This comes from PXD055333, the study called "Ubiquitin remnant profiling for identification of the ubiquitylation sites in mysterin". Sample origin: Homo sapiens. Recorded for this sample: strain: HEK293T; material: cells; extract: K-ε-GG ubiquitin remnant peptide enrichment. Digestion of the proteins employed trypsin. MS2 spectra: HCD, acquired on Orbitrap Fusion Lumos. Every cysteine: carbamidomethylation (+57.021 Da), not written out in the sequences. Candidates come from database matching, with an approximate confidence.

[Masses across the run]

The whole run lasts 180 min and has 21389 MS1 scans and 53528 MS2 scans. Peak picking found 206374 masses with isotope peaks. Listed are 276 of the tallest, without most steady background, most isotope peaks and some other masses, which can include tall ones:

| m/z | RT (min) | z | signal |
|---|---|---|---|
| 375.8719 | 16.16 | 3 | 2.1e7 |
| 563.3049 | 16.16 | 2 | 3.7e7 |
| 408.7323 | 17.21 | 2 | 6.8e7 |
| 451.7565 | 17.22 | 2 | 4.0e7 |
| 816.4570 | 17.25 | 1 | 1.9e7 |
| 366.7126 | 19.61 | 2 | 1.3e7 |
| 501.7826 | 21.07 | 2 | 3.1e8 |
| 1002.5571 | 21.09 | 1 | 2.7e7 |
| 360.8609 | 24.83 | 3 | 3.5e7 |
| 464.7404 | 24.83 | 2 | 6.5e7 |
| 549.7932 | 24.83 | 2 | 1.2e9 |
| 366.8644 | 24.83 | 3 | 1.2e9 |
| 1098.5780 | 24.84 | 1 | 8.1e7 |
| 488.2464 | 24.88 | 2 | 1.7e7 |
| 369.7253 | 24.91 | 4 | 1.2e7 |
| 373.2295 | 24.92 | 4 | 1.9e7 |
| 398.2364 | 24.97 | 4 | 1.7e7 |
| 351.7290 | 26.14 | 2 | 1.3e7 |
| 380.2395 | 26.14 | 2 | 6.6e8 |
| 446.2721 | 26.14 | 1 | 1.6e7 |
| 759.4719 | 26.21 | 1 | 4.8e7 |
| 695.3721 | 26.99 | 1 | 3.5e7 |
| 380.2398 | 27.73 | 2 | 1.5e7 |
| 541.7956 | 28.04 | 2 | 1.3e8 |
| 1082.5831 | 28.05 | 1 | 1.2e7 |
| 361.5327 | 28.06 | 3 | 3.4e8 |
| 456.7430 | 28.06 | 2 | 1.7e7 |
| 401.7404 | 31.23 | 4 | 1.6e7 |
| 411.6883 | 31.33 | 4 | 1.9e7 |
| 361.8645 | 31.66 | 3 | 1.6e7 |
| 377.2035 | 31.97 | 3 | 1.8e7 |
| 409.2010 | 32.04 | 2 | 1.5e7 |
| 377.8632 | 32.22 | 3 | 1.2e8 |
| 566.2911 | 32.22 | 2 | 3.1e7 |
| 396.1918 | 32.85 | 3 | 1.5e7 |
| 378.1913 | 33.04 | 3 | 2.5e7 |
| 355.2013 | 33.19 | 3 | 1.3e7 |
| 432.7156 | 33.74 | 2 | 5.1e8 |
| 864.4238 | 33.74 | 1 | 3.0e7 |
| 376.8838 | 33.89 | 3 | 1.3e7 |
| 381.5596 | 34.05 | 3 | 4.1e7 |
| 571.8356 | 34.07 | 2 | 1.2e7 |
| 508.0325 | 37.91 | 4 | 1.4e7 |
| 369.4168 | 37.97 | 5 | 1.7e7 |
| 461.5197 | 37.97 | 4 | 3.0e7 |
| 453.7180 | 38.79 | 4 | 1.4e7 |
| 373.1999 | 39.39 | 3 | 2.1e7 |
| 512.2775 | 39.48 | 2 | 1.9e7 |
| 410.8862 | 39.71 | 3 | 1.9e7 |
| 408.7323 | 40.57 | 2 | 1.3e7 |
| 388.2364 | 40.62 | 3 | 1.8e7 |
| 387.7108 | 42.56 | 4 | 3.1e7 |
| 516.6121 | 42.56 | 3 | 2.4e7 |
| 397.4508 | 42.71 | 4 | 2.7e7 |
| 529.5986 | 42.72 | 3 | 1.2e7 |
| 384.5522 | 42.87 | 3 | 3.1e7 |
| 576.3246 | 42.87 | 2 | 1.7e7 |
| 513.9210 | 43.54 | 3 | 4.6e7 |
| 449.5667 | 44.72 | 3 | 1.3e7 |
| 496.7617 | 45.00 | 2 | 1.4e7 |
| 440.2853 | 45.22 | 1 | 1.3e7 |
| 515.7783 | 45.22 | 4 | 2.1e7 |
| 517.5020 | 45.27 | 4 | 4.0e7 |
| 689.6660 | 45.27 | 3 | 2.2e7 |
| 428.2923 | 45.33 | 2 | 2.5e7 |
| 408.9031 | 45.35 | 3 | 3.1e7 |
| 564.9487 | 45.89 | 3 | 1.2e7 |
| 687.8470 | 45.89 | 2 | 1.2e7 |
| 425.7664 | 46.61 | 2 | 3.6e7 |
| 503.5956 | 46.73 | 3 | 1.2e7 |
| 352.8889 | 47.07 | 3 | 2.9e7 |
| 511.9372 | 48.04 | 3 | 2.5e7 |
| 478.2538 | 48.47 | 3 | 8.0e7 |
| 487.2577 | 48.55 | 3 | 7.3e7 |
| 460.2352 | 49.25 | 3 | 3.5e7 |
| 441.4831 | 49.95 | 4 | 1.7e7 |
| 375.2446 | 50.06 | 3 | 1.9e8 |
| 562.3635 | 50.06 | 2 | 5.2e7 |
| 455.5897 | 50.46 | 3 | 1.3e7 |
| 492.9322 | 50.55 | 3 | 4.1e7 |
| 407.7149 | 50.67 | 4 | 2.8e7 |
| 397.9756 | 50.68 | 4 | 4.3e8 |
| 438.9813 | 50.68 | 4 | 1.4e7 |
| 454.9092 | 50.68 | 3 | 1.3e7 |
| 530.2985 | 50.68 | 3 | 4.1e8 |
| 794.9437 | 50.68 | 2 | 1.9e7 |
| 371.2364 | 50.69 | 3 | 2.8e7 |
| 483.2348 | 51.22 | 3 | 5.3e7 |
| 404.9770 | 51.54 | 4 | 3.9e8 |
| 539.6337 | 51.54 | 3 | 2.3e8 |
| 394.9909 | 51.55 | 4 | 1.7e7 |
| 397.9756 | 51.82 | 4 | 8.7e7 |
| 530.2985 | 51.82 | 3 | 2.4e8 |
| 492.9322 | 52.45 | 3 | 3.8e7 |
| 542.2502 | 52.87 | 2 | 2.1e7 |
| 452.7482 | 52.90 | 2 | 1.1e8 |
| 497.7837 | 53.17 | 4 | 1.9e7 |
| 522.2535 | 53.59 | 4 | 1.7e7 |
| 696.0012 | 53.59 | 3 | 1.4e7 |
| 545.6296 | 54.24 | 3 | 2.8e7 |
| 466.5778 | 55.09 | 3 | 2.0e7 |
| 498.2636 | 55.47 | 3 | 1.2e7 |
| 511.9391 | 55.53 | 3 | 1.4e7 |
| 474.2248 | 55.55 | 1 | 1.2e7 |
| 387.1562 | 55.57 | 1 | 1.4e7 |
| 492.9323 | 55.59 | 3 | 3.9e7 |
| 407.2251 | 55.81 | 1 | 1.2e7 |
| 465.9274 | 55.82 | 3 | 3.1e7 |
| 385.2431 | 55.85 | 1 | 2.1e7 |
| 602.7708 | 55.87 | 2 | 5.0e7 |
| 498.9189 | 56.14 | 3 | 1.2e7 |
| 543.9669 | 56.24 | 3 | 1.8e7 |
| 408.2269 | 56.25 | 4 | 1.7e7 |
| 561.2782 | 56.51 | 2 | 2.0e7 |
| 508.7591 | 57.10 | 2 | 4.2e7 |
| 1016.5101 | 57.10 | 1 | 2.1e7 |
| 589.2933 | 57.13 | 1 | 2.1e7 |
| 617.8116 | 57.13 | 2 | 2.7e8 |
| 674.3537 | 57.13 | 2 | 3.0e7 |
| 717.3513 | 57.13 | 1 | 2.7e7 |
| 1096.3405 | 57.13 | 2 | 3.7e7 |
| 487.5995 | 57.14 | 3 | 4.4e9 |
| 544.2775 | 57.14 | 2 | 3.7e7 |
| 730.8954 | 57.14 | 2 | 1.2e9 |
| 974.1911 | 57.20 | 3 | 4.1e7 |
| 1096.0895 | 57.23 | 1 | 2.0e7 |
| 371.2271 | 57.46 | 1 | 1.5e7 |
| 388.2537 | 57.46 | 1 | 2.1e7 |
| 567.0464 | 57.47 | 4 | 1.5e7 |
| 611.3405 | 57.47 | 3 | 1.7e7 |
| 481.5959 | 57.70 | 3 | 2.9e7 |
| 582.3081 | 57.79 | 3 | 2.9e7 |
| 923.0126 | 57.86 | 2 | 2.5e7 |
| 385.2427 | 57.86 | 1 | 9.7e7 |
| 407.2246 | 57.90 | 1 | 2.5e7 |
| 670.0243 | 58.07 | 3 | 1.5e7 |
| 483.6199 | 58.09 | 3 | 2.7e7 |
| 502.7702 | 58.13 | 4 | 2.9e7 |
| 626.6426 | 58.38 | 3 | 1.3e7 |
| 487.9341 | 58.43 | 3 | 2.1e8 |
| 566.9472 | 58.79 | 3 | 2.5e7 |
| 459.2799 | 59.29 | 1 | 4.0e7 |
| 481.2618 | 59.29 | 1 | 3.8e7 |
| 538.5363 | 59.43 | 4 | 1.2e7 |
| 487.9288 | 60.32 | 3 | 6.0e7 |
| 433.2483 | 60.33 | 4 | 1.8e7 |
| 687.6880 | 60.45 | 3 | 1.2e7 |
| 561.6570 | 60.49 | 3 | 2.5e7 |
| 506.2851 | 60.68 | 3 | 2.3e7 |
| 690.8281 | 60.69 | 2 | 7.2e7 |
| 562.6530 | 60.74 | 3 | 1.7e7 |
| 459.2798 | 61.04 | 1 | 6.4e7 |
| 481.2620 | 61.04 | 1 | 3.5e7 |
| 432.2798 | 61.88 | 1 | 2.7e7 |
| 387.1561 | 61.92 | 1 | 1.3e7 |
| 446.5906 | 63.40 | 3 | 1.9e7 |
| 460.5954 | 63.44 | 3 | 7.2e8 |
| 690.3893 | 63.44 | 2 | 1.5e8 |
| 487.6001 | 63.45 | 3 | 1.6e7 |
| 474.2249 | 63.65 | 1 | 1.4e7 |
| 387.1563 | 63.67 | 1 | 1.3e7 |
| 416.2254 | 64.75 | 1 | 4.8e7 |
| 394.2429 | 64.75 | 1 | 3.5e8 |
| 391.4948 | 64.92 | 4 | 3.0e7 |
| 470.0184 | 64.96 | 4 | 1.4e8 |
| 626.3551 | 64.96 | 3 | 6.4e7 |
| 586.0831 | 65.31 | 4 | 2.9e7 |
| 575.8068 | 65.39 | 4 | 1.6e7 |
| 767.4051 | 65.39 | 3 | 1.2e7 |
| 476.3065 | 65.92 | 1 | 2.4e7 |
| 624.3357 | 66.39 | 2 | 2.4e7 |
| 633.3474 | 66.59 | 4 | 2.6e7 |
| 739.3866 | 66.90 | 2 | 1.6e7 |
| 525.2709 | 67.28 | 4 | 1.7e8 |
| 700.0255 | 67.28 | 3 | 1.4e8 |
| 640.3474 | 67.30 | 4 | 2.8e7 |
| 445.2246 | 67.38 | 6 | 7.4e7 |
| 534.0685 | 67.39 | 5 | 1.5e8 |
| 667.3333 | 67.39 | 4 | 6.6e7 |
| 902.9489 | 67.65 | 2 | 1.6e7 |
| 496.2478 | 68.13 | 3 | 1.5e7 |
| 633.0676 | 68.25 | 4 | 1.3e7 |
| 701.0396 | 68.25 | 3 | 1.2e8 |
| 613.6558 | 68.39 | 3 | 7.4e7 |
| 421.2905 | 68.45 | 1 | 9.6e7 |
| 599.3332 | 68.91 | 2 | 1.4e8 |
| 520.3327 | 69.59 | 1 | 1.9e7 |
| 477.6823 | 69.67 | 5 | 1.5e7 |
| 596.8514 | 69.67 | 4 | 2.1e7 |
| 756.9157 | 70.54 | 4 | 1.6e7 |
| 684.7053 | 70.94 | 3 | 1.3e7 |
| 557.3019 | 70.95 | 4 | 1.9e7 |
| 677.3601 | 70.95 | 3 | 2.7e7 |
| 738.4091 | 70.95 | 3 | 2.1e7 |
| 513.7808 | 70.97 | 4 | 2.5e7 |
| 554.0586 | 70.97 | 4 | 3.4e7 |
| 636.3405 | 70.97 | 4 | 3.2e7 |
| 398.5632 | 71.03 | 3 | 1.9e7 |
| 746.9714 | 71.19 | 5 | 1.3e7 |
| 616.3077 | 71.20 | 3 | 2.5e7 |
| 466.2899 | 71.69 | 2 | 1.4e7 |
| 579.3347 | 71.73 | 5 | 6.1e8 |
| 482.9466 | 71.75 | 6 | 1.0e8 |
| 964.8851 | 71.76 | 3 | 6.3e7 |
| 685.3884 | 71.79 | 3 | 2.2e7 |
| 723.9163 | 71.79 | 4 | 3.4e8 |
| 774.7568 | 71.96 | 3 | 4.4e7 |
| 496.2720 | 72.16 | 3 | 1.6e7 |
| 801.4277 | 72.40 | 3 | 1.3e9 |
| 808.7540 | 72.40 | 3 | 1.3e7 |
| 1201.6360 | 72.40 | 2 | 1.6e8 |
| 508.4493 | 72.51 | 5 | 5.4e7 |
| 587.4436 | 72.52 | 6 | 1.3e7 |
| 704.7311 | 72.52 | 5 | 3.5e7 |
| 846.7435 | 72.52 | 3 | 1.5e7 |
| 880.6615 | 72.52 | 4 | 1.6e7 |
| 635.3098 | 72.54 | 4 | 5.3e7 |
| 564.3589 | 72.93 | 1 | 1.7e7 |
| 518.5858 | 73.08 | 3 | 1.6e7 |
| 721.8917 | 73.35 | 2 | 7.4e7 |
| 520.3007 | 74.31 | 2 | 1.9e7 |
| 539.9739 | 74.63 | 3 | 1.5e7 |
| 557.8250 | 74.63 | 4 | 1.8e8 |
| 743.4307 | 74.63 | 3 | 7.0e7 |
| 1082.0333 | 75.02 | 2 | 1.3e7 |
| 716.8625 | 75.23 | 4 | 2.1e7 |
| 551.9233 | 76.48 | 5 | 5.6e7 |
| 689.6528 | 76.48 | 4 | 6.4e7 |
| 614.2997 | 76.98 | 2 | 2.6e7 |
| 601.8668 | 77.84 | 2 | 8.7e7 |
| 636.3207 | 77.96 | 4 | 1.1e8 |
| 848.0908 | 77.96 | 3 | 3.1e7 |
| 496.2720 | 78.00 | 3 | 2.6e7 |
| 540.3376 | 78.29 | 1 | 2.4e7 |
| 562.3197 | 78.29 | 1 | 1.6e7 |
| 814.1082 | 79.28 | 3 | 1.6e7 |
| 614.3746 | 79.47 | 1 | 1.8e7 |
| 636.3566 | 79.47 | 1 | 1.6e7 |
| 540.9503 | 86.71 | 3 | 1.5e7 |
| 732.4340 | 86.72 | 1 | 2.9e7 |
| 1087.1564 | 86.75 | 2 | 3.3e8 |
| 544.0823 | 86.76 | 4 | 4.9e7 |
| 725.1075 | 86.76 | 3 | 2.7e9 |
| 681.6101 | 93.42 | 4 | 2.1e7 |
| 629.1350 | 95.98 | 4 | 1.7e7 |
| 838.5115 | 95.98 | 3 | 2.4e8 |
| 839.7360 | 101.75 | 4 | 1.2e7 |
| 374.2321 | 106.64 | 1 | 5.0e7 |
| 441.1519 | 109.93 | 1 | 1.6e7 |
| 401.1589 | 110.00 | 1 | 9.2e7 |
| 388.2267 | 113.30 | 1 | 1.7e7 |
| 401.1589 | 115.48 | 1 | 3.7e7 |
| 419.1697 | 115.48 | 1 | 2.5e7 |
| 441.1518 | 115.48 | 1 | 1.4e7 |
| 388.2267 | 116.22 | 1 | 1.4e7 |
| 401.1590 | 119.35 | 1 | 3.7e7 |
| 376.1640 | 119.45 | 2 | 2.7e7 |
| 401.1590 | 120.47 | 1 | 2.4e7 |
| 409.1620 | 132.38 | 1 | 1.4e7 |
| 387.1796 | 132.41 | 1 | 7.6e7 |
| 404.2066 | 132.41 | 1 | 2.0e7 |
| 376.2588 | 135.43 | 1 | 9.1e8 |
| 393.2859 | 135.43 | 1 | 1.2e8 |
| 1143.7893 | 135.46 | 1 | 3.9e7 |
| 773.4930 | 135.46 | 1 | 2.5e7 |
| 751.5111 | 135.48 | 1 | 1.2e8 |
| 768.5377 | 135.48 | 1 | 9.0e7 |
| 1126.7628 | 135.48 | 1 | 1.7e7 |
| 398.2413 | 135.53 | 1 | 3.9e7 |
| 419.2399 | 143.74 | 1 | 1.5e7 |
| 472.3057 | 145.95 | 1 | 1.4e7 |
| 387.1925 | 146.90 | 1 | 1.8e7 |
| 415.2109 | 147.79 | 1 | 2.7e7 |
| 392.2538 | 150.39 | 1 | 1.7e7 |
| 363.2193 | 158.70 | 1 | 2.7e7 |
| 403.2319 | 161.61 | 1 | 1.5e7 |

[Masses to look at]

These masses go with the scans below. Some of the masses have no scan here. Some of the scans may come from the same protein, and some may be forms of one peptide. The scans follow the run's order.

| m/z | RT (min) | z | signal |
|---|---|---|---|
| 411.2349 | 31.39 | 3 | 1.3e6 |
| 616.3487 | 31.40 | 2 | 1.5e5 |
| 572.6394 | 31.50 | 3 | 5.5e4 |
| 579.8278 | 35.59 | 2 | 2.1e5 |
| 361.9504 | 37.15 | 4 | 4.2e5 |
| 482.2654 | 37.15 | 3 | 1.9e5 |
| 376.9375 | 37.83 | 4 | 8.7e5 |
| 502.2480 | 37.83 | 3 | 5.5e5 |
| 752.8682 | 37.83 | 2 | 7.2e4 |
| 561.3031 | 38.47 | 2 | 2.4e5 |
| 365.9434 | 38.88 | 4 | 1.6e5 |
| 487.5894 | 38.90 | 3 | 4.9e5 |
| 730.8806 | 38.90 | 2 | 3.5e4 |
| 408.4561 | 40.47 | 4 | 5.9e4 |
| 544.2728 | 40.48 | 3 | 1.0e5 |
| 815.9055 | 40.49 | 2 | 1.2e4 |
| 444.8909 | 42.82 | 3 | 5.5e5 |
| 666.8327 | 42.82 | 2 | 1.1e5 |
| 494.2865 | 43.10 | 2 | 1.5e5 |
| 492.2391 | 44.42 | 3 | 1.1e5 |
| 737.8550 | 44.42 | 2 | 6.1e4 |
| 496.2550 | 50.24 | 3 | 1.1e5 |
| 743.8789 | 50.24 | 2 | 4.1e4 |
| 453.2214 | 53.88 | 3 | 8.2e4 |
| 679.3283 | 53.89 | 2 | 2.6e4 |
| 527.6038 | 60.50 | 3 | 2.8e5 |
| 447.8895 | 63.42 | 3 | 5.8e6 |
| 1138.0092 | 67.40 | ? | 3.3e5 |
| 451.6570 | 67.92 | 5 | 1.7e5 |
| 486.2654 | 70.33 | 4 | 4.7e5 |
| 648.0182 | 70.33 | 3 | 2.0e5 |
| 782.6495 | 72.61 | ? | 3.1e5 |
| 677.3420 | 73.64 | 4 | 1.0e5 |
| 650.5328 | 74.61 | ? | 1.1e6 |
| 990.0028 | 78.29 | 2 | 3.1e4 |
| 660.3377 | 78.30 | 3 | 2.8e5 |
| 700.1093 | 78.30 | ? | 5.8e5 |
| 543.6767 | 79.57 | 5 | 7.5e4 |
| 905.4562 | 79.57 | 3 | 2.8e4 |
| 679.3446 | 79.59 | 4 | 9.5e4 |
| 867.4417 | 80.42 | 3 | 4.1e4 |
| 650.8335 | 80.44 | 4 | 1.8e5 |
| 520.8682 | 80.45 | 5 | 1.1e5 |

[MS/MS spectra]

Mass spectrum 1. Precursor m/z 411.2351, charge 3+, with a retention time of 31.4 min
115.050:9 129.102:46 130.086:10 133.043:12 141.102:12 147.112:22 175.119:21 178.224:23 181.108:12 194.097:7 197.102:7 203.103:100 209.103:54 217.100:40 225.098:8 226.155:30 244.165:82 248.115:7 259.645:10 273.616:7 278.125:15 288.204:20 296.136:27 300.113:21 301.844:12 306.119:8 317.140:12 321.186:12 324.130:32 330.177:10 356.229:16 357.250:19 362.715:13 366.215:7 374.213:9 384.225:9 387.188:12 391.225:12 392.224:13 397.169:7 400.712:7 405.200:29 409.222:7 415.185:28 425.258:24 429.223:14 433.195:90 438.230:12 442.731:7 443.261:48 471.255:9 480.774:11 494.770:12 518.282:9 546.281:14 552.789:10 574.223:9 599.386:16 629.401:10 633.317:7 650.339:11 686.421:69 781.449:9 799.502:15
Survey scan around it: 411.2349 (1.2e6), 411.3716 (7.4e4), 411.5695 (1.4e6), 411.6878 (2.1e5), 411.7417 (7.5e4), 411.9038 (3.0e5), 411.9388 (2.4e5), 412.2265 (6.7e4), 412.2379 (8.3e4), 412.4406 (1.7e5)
Assignment: HASHISK(+114.04)LPK (99%)
Protein: Poly [ADP-ribose] polymerase 1 (PARP1, P09874)
Ion assignments: 129.102 y1-H2O, 130.086 y1-NH3, 147.112 y1, 181.108 a2, 197.102 int SH-CO, 209.103 b2, 217.100 b4 2+, 225.098 int SH, 226.155 y2-H2O, 244.165 y2, 278.125 b3-H2O, 296.136 b3, 330.177 int SK(+114.04), 356.229 int K(+114.04)L, 357.250 y3, 405.200 a4, 409.222 int ASHI, 415.185 b4-H2O, 429.223 b7-H2O 2+, 433.195 b4, 438.230 b7 2+, 443.261 int ISK(+114.04), 494.770 b8 2+, 518.282 a5, 546.281 b5, 599.386 y4, 633.317 b6, 686.421 y5, 799.502 y6

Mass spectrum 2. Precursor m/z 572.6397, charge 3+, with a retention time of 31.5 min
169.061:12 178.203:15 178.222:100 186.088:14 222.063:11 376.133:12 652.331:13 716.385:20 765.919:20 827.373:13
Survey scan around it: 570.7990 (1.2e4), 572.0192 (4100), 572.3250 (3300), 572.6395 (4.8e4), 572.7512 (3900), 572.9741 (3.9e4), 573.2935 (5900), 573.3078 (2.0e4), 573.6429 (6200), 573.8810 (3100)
Assignment: GQVKEEGINKSEK(+114.04)R (25%); alternatively GQVKEEGINK(+114.04)SEKR (25%)
The peaks do not settle the modification site.
Protein: Poly [ADP-ribose] polymerase 1 (PARP1, P09874), if the peptide is right
Ion assignments, taking the likeliest candidate: 169.061 b2-NH3, 186.088 b2, 652.331 y10 2+, 716.385 y11 2+, 765.919 y12 2+

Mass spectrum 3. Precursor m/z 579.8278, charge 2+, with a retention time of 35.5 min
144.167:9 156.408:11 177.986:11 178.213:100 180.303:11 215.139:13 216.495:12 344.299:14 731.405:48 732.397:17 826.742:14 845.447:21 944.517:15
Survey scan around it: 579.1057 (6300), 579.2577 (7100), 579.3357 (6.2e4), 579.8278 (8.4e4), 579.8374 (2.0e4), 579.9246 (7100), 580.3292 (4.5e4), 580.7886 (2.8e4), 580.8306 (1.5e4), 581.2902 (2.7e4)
Assignment: LTVNPGTK(+114.04)SK (80%); alternatively LTVNPGTKSK(+114.04) (5%)
The peaks do not settle the modification site.
Protein: Poly [ADP-ribose] polymerase 1 (PARP1, P09874)
Ion assignments, taking the likeliest candidate: 215.139 b2, 731.405 y6, 845.447 y7, 944.517 y8

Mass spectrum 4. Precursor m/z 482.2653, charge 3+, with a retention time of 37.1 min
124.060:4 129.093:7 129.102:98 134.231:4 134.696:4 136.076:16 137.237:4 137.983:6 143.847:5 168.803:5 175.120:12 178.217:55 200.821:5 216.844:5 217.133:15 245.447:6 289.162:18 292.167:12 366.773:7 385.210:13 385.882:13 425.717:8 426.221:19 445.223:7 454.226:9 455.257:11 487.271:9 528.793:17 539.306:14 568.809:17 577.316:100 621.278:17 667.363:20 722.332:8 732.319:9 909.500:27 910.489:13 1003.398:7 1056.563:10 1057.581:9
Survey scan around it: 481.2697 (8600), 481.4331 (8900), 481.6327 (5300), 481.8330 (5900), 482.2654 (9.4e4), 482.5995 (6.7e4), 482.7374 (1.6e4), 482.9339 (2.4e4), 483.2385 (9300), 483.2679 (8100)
Assignment: YKPFK(+114.04)QLHNR (99%)
Protein: Poly [ADP-ribose] polymerase 1 (PARP1, P09874)
Ion assignments: 136.076 imm. Y, 175.120 y1, 289.162 y2, 292.167 b2, 385.210 y8 3+, 426.221 y3, 455.257 y6 2+, 487.271 int PFK(+114.04), 528.793 y7 2+, 539.306 y4, 568.809 y8-NH3 2+, 577.316 y8 2+, 667.363 y5, 909.500 y6, 1056.563 y7

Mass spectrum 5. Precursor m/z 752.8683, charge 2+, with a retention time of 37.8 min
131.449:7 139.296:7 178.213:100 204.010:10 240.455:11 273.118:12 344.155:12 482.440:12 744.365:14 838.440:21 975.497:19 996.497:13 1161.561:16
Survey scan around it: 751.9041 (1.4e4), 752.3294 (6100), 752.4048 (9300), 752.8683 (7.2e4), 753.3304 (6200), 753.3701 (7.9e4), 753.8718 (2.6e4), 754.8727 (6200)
Assignment: TGNAWHSK(+114.04)NFTK (85%)
Protein: Poly [ADP-ribose] polymerase 1 (PARP1, P09874)
Ion assignments: 273.118 b3, 344.155 b4, 838.440 y6, 975.497 y7

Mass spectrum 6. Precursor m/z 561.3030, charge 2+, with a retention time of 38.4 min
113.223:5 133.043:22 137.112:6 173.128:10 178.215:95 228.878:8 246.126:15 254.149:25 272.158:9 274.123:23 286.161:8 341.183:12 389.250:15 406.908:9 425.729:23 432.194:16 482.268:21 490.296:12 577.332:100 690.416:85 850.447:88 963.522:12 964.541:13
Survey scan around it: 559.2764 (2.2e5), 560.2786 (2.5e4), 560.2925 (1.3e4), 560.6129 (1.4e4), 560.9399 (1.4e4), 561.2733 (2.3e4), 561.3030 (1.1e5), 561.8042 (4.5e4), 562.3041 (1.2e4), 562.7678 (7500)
Assignment: ASLCISTKK(+114.04) (55%); alternatively ASLCISTK(+114.04)K (45%)
The peaks do not settle the modification site.
Protein: Poly [ADP-ribose] polymerase 1 (PARP1, P09874)
Ion assignments, taking the likeliest candidate: 133.043 imm. C(cam), 246.126 int LC-CO, 254.149 b3-H2O, 272.158 b3, 274.123 int LC, 389.250 y2, 425.729 y6 2+, 432.194 b4, 482.268 y7 2+, 490.296 y3, 577.332 y4, 690.416 y5, 850.447 y6, 963.522 y7

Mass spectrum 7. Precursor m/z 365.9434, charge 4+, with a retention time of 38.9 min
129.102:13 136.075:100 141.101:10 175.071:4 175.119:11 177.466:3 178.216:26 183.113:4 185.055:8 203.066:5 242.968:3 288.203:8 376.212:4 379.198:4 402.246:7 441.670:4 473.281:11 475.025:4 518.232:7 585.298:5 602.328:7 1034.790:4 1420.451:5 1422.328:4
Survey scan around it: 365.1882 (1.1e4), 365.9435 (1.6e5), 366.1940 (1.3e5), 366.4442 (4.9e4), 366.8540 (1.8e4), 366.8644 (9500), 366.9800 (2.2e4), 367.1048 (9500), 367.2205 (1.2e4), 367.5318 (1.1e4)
Assignment: KMEEVK(+114.04)EANIR (98%)
Protein: Poly [ADP-ribose] polymerase 1 (PARP1, P09874)
Ion assignments: 175.119 y1, 288.203 y2, 402.246 y3, 473.281 y4, 518.232 b4, 585.298 y5-NH3, 602.328 y5

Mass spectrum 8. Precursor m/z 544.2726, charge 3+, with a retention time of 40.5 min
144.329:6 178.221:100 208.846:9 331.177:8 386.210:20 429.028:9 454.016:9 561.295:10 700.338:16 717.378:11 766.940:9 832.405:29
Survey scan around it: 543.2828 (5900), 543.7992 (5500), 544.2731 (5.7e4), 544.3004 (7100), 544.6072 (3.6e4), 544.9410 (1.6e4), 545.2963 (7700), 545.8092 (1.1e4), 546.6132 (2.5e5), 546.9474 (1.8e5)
Assignment: RK(+114.04)GDEVDGVDEVAK (90%)
Protein: Poly [ADP-ribose] polymerase 1 (PARP1, P09874)
Ion assignments: 561.295 y5, 700.338 b5, 717.378 y7, 832.405 y8

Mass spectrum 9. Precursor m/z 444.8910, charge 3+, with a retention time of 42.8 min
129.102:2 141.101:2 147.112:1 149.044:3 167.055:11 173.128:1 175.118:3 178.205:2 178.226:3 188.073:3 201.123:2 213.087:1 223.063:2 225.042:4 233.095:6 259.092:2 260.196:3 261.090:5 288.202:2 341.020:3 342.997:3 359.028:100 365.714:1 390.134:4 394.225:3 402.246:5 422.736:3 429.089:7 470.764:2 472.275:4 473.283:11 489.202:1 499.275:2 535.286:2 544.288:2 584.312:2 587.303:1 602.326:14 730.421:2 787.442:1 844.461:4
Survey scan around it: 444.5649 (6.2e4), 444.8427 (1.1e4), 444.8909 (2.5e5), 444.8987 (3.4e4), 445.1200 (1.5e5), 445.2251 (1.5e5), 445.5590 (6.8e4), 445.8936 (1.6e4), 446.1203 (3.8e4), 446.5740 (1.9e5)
Against scan 7, the neutral mass is about 128.09 Da lighter. Recurring here: that scan's y1, y2, y3, y4 and y5. Moved by the same mass: scan 7's b4 to 390.134 (b3 here).
Assignment: MEEVK(+114.04)EANIR (99%)
Protein: Poly [ADP-ribose] polymerase 1 (PARP1, P09874)
Ion assignments: 175.118 y1, 233.095 a2, 261.090 b2, 288.202 y2, 390.134 b3, 402.246 y3, 422.736 y6 2+, 472.275 y7 2+, 473.283 y4, 489.202 b4, 584.312 y5-H2O, 602.326 y5, 844.461 y6

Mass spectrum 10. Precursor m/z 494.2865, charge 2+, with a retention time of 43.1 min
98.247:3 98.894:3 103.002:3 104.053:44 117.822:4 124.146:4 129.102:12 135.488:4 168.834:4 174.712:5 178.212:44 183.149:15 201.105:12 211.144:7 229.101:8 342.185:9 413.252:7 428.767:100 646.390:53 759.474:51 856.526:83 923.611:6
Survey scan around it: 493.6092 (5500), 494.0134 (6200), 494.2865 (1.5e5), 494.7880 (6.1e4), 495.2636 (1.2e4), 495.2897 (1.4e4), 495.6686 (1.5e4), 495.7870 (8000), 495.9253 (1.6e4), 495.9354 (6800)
Assignment: MPLGK(+114.04)LSK (85%)
Protein: Poly [ADP-ribose] polymerase 1 (PARP1, P09874) (or a close relative)
Ion assignments: 104.053 imm. M, 129.102 y1-H2O, 183.149 int PL-CO, 201.105 a2, 211.144 int PL, 229.101 b2, 342.185 b3, 413.252 int LGK(+114.04), 428.767 y7 2+, 646.390 y5, 759.474 y6, 856.526 y7

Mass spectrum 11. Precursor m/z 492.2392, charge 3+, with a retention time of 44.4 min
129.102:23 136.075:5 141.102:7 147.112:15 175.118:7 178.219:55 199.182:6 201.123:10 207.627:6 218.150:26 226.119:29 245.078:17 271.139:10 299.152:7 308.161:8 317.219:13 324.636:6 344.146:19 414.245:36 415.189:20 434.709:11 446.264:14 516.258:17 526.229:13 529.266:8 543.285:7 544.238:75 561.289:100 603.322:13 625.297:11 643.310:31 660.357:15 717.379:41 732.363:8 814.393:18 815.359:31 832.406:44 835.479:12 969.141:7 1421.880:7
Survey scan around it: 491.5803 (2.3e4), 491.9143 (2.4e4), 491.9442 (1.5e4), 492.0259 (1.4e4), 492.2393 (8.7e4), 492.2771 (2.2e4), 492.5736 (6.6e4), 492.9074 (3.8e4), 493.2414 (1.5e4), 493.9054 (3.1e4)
Against scan 8, the neutral mass is about 156.10 Da lighter. Shared peaks include scan 8's y5, y7 and y8. Moved by the same mass: scan 8's b5 to 544.238 (b4 here).
Assignment: K(+114.04)GDEVDGVDEVAK (99%)
Protein: Poly [ADP-ribose] polymerase 1 (PARP1, P09874)
Ion assignments: 129.102 y1-H2O, 147.112 y1, 201.123 y2-NH3, 218.150 y2, 245.078 int DE, 317.219 y3, 344.146 int DEV, 415.189 b3, 446.264 y4, 526.229 b4-H2O, 544.238 b4, 561.289 y5, 625.297 b5-H2O, 643.310 b5, 660.357 y6, 717.379 y7, 814.393 y8-H2O, 815.359 b7, 832.406 y8

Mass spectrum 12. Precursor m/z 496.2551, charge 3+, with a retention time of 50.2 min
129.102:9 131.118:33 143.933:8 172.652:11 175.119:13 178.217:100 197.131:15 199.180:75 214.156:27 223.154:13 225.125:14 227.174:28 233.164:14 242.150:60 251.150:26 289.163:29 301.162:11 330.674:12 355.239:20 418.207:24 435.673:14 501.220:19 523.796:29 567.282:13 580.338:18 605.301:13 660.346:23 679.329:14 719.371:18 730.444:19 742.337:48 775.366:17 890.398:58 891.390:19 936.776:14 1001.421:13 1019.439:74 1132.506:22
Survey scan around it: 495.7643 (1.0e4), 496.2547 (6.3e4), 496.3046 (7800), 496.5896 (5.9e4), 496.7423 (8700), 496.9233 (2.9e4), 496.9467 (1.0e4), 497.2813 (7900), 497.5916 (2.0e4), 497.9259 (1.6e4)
Assignment: LQLLEDDK(+114.04)ENR (99%)
Protein: Poly [ADP-ribose] polymerase 1 (PARP1, P09874)
Ion assignments: 175.119 y1, 199.180 int LL-CO, 214.156 a2, 225.125 b2-NH3, 227.174 int LL, 242.150 b2, 289.163 y2, 330.674 y4 2+, 355.239 b3, 418.207 y3, 501.220 y7-H2O 2+, 580.338 b5-NH3, 660.346 y4, 775.366 y5, 890.398 y6, 1001.421 y7-H2O, 1019.439 y7, 1132.506 y8

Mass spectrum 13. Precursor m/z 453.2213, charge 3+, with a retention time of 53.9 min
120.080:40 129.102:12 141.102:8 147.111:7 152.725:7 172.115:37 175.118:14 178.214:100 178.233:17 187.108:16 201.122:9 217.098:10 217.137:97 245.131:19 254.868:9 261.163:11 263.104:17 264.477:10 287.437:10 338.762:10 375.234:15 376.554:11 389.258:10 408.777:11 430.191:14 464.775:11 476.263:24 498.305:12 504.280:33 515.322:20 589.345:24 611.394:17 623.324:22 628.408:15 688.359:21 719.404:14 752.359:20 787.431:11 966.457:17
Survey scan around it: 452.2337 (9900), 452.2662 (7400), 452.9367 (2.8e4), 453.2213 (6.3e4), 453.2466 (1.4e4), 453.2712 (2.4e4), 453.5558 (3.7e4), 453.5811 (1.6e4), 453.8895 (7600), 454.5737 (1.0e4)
Assignment: MIFDVESM(+15.99)K(+114.04)K (98%)
Protein: Poly [ADP-ribose] polymerase 1 (PARP1, P09874)
Ion assignments: 120.080 imm. F, 129.102 y1-H2O, 147.111 y1, 217.137 a2, 245.131 b2, 389.258 y2, 623.324 y4, 688.359 y5-CH4SO, 752.359 y5, 787.431 y6-CH4SO, 966.457 y7

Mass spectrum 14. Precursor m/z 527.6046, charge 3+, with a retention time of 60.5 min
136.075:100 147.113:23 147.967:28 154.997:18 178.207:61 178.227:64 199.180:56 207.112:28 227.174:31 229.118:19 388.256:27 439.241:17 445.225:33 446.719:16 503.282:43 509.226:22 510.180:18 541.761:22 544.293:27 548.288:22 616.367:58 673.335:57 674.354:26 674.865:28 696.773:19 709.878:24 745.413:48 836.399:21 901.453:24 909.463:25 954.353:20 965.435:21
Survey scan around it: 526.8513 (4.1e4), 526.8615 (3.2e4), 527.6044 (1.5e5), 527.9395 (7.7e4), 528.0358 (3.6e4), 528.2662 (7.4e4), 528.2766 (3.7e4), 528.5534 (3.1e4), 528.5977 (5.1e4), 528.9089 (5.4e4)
Assignment: K(+114.04)AMVEYEIDLQK (99%)
Protein: Poly [ADP-ribose] polymerase 1 (PARP1, P09874)
Ion assignments: 136.075 imm. Y, 147.113 y1, 229.118 int VE, 388.256 y3, 445.225 b3, 503.282 y4, 544.293 b4, 616.367 y5, 673.335 b5, 745.413 y6, 836.399 b6, 965.435 b7

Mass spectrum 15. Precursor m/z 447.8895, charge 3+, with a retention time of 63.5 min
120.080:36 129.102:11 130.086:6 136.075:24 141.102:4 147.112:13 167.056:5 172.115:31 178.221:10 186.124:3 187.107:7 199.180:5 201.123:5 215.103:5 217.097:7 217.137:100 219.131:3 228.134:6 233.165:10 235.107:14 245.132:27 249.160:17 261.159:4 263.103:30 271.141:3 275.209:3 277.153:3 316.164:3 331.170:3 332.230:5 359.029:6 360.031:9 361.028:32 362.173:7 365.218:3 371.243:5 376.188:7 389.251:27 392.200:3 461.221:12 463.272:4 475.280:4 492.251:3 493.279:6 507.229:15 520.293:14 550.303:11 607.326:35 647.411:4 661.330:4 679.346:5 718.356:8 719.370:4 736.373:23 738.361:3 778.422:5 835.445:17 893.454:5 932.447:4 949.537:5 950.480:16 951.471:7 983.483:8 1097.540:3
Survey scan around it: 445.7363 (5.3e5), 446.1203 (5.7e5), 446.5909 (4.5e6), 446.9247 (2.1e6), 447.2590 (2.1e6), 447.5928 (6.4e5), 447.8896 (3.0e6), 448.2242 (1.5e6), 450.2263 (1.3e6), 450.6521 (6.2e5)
Against scan 13, the neutral mass is about 16.00 Da lighter. The peaks in common include scan 13's b2, y1 and y2. Moved by the same mass: scan 13's y4 to 607.326, y5 to 736.373, y7 to 950.480.
Assignment: MIFDVESMK(+114.04)K (99%)
Protein: Poly [ADP-ribose] polymerase 1 (PARP1, P09874)
Ion assignments: 120.080 imm. F, 129.102 y1-H2O, 130.086 y1-NH3, 147.112 y1, 187.107 int DV-CO, 215.103 int DV, 217.137 a2, 233.165 int IF-CO, 235.107 int FD-CO, 245.132 b2, 261.159 int IF, 263.103 int FD, 362.173 int FDV, 371.243 y2-H2O, 376.188 int IFD, 389.251 y2, 392.200 b3, 461.221 int SMK(+114.04), 507.229 b4, 520.293 y3, 607.326 y4, 718.356 y5-H2O, 736.373 y5, 835.445 y6, 932.447 y7-H2O, 950.480 y7, 1097.540 y8

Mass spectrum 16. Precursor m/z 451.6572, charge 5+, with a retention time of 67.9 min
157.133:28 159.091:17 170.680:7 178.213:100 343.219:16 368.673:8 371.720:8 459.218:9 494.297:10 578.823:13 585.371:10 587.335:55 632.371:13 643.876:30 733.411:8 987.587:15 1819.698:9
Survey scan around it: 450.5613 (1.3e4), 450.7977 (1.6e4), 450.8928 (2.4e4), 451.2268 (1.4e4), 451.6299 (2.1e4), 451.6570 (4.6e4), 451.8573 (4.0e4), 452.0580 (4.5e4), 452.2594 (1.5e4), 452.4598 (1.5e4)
Assignment: ALK(+114.04)AQNDLIWNIKDELKK (60%)
Protein: Poly [ADP-ribose] polymerase 1 (PARP1, P09874), if the peptide is right
Ion assignments: 157.133 a2, 159.091 imm. W, 494.297 y8 2+, 578.823 y9-NH3 2+, 587.335 y9 2+, 632.371 y5, 643.876 y10 2+, 987.587 y8

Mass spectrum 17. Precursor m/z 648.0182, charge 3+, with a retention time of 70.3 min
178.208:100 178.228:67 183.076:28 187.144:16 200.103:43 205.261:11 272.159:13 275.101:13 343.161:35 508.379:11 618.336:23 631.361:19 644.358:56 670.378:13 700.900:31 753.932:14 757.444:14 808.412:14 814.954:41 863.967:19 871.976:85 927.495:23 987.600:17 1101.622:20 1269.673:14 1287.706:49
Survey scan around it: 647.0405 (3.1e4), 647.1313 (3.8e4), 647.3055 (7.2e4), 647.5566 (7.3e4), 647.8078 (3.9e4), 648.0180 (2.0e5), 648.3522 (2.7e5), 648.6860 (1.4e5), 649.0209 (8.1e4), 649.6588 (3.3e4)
Assignment: AQNDLIWNIKDELK(+114.04)K (55%); alternatively AQNDLIWNIK(+114.04)DELKK (35%); alternatively AQNDLIWNIKDELKK(+114.04) (10%)
The peaks do not settle the modification site.
Protein: Poly [ADP-ribose] polymerase 1 (PARP1, P09874)
Ion assignments, taking the likeliest candidate: 183.076 b2-NH3, 200.103 b2, 343.161 int NDL, 644.358 y9 2+, 700.900 y10 2+, 757.444 y11 2+, 814.954 y12 2+, 871.976 y13 2+, 927.495 y14-NH3 2+, 1101.622 y8, 1287.706 y9

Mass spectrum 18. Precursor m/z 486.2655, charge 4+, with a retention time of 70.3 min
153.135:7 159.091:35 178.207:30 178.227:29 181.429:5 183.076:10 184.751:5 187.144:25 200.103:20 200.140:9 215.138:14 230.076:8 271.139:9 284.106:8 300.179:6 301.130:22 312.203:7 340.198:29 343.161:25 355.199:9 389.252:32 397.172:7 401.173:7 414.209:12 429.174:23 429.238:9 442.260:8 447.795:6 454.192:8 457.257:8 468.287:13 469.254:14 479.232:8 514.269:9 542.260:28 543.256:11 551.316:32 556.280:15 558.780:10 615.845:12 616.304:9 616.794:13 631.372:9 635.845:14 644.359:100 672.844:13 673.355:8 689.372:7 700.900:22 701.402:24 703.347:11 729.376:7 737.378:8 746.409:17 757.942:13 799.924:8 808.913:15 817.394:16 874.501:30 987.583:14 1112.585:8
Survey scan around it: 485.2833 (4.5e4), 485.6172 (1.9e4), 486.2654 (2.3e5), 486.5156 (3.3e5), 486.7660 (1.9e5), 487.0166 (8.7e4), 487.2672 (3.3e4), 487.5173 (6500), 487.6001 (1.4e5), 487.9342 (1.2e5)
Assignment: AQNDLIWNIKDELK(+114.04)K (95%)
Protein: Poly [ADP-ribose] polymerase 1 (PARP1, P09874)
Ion assignments: 159.091 imm. W, 183.076 b2-NH3, 200.103 b2, 230.076 int ND, 301.130 int WN, 343.161 int NDL, 389.252 y2, 429.174 b4, 429.238 y6-NH3 2+, 542.260 b5, 551.316 y8 2+, 631.372 y4, 635.845 y9-NH3 2+, 644.359 y9 2+, 700.900 y10 2+, 701.402 y10 2+ isotope, 729.376 y5-NH3, 746.409 y5, 874.501 y6, 987.583 y7

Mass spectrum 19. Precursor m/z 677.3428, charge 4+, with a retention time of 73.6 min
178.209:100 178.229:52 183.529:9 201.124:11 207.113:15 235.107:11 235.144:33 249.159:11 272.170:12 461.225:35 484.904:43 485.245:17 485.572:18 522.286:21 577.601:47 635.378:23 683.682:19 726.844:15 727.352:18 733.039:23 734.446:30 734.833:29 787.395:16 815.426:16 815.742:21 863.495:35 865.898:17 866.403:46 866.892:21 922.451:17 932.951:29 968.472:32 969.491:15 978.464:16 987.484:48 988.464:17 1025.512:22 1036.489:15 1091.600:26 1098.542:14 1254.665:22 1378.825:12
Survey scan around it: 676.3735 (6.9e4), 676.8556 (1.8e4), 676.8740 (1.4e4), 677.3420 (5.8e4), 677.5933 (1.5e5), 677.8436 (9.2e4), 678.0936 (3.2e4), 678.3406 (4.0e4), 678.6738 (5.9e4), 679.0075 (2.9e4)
Assignment: YVK(+114.04)NTHATTHNAYDLEVIDIFK (90%)
Protein: Poly [ADP-ribose] polymerase 1 (PARP1, P09874)
Ion assignments: 235.144 a2, 461.225 b11 3+, 484.904 b12 3+, 522.286 y4, 577.601 b14 3+, 635.378 y5, 734.446 y6, 863.495 y7, 865.898 b14 2+, 922.451 b15 2+, 1036.489 b17 2+, 1091.600 y9, 1254.665 y10

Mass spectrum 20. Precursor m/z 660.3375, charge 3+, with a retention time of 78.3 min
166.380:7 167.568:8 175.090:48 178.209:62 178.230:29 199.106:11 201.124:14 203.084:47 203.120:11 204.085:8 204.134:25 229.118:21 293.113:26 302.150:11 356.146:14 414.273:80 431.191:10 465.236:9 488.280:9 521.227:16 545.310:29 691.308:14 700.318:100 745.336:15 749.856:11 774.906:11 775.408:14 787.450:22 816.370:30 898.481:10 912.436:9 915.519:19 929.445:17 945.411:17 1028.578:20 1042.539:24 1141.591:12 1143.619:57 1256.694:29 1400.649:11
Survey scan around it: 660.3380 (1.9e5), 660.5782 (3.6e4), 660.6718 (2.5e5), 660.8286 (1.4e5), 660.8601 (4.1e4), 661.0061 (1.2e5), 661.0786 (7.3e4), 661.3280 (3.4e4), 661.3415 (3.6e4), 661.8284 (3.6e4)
Assignment: AMVEYEIDLQK(+114.04)MPLGK (99%)
Protein: Poly [ADP-ribose] polymerase 1 (PARP1, P09874)
Ion assignments: 175.090 a2, 201.124 int VE-CO, 203.084 b2, 204.134 y2, 229.118 int VE, 293.113 int EY, 302.150 b3, 414.273 y4, 431.191 b4, 545.310 y5, 774.906 y12 2+, 775.408 y12 2+ isotope, 787.450 y6, 898.481 y7-NH3, 915.519 y7, 1028.578 y8, 1143.619 y9, 1256.694 y10

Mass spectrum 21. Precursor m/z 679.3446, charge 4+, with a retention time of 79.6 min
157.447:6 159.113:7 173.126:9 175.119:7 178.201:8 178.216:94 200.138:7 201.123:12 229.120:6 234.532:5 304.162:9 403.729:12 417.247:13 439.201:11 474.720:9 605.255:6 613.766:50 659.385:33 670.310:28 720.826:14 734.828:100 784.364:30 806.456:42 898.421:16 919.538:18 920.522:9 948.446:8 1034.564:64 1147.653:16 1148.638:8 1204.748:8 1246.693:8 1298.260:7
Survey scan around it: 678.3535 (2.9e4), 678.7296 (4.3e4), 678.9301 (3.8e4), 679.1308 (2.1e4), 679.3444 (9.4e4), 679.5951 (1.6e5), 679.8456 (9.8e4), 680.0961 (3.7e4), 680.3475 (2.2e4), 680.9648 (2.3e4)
Assignment: NTHATTHNAYDLEVIDIFK(+114.04)IER (99%)
Protein: Poly [ADP-ribose] polymerase 1 (PARP1, P09874)
Ion assignments: 175.119 y1, 201.123 int DL-CO, 229.120 int DL, 304.162 y2, 403.729 y5 2+, 417.247 y3, 439.201 b8 2+, 474.720 b9 2+, 605.255 b11-NH3 2+, 613.766 b11 2+, 659.385 y4, 670.310 b12 2+, 734.828 b13 2+, 784.364 b14 2+, 806.456 y5, 898.421 b16 2+, 919.538 y6, 1034.564 y7, 1147.653 y8

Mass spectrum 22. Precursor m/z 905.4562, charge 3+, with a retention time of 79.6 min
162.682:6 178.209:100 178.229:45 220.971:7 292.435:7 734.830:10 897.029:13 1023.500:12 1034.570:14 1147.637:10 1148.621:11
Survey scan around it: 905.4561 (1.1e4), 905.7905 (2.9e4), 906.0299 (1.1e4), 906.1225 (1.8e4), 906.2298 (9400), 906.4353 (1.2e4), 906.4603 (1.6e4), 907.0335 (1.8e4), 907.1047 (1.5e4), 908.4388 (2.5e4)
Same neutral mass as scan 21, at another charge and at about the same time. Recurring here: scan 21's b13 2+, y7 and y8.
Assignment: NTHATTHNAYDLEVIDIFK(+114.04)IER (60%)
Protein: Poly [ADP-ribose] polymerase 1 (PARP1, P09874), if the peptide is right
Ion assignments: 734.830 b13 2+, 1034.570 y7, 1147.637 y8

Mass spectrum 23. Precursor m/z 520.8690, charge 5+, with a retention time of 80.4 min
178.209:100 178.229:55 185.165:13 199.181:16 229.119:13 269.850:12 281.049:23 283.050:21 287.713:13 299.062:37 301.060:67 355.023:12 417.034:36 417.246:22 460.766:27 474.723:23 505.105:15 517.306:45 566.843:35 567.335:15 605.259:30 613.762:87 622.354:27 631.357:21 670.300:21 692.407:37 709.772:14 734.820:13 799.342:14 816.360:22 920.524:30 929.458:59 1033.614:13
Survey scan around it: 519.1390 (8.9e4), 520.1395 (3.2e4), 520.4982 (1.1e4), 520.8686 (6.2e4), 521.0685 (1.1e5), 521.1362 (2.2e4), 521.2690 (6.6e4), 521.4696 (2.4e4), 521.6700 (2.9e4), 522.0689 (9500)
Relative to scan 21, the neutral mass is about 114.04 Da lighter. Shared peaks include scan 21's b9 2+, b11 2+, b12 2+, b13 2+ and y3. Shifted by that mass: that scan's y5 to 692.407, y7 to 920.524, y8 to 1033.614.
Assignment: NTHATTHNAYDLEVIDIFKIER (90%)
Protein: Poly [ADP-ribose] polymerase 1 (PARP1, P09874)
Ion assignments: 229.119 int DL, 417.246 y3, 460.766 y7 2+, 474.723 b9 2+, 517.306 y8 2+, 566.843 y9 2+, 605.259 b11-NH3 2+, 613.762 b11 2+, 622.354 y10-H2O 2+, 631.357 y10 2+, 670.300 b12 2+, 692.407 y5, 734.820 b13 2+, 920.524 y7, 1033.614 y8

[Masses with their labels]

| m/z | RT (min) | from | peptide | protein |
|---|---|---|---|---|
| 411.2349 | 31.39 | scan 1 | HASHISK(+114.04)LPK | PARP1 |
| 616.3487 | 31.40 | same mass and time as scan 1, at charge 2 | HASHISK(+114.04)LPK | PARP1 |
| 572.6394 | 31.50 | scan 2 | GQVKEEGINKSEK(+114.04)R (only a guess) | PARP1, if the peptide is right |
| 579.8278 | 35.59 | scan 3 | LTVNPGTK(+114.04)SK (site uncertain) | PARP1 |
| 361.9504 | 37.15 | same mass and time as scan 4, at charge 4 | YKPFK(+114.04)QLHNR | PARP1 |
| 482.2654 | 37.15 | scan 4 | YKPFK(+114.04)QLHNR | PARP1 |
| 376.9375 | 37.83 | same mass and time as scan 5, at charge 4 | TGNAWHSK(+114.04)NFTK | PARP1 |
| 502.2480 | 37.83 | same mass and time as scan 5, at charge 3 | TGNAWHSK(+114.04)NFTK | PARP1 |
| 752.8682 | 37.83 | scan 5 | TGNAWHSK(+114.04)NFTK | PARP1 |
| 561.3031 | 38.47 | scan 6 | ASLCISTKK(+114.04) (site uncertain) | PARP1 |
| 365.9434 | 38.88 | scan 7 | KMEEVK(+114.04)EANIR | PARP1 |
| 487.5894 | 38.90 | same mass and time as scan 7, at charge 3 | KMEEVK(+114.04)EANIR | PARP1 |
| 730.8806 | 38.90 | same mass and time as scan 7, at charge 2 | KMEEVK(+114.04)EANIR | PARP1 |
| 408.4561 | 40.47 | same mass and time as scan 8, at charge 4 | RK(+114.04)GDEVDGVDEVAK | PARP1 |
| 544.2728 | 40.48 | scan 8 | RK(+114.04)GDEVDGVDEVAK | PARP1 |
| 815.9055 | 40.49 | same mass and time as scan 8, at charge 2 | RK(+114.04)GDEVDGVDEVAK | PARP1 |
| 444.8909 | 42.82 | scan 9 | MEEVK(+114.04)EANIR | PARP1 |
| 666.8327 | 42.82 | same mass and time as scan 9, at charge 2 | MEEVK(+114.04)EANIR | PARP1 |
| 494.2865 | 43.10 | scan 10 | MPLGK(+114.04)LSK | PARP1 (or a close relative) |
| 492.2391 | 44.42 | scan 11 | K(+114.04)GDEVDGVDEVAK | PARP1 |
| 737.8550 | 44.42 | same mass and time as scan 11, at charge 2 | K(+114.04)GDEVDGVDEVAK | PARP1 |
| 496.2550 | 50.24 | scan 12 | LQLLEDDK(+114.04)ENR | PARP1 |
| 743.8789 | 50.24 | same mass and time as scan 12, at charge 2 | LQLLEDDK(+114.04)ENR | PARP1 |
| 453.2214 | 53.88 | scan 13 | MIFDVESM(+15.99)K(+114.04)K | PARP1 |
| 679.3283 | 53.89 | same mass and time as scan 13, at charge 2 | MIFDVESM(+15.99)K(+114.04)K | PARP1 |
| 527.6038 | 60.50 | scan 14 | K(+114.04)AMVEYEIDLQK | PARP1 |
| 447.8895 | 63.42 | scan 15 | MIFDVESMK(+114.04)K | PARP1 |
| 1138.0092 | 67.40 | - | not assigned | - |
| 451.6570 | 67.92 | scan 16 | ALK(+114.04)AQNDLIWNIKDELKK (uncertain) | PARP1, if the peptide is right |
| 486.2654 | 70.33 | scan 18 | AQNDLIWNIKDELK(+114.04)K | PARP1 |
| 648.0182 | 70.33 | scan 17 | AQNDLIWNIKDELK(+114.04)K (site uncertain) | PARP1 |
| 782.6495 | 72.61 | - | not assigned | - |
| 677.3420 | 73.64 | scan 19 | YVK(+114.04)NTHATTHNAYDLEVIDIFK | PARP1 |
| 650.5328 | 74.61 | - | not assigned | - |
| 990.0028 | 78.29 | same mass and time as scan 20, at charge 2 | AMVEYEIDLQK(+114.04)MPLGK | PARP1 |
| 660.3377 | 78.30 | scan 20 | AMVEYEIDLQK(+114.04)MPLGK | PARP1 |
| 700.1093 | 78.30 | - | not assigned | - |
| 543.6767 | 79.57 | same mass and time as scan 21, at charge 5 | NTHATTHNAYDLEVIDIFK(+114.04)IER | PARP1 |
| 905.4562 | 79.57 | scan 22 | NTHATTHNAYDLEVIDIFK(+114.04)IER (uncertain) | PARP1, if the peptide is right |
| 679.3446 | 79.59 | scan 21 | NTHATTHNAYDLEVIDIFK(+114.04)IER | PARP1 |
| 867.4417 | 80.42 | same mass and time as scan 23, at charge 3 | NTHATTHNAYDLEVIDIFKIER | PARP1 |
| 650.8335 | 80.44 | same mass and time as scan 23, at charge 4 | NTHATTHNAYDLEVIDIFKIER | PARP1 |
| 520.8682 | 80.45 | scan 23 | NTHATTHNAYDLEVIDIFKIER | PARP1 |

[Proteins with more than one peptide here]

- Scans 1, 3, 4, 5, 6, 7, 8, 9, 10, 11, 12, 13, 14, 15, 17, 18, 19, 20, 21 and 23: 17 peptides of Poly [ADP-ribose] polymerase 1 (PARP1, P09874). These scans cover residues 208-221, 240-254, 426-434, 442-452, 572-582, 622-633, 655-664, 675-703, 817-841, 848-857 and 934-943 of its 1014 residues. 1 of the peptides could also come from a close relative. Scans 2, 16 and 22 may belong here too.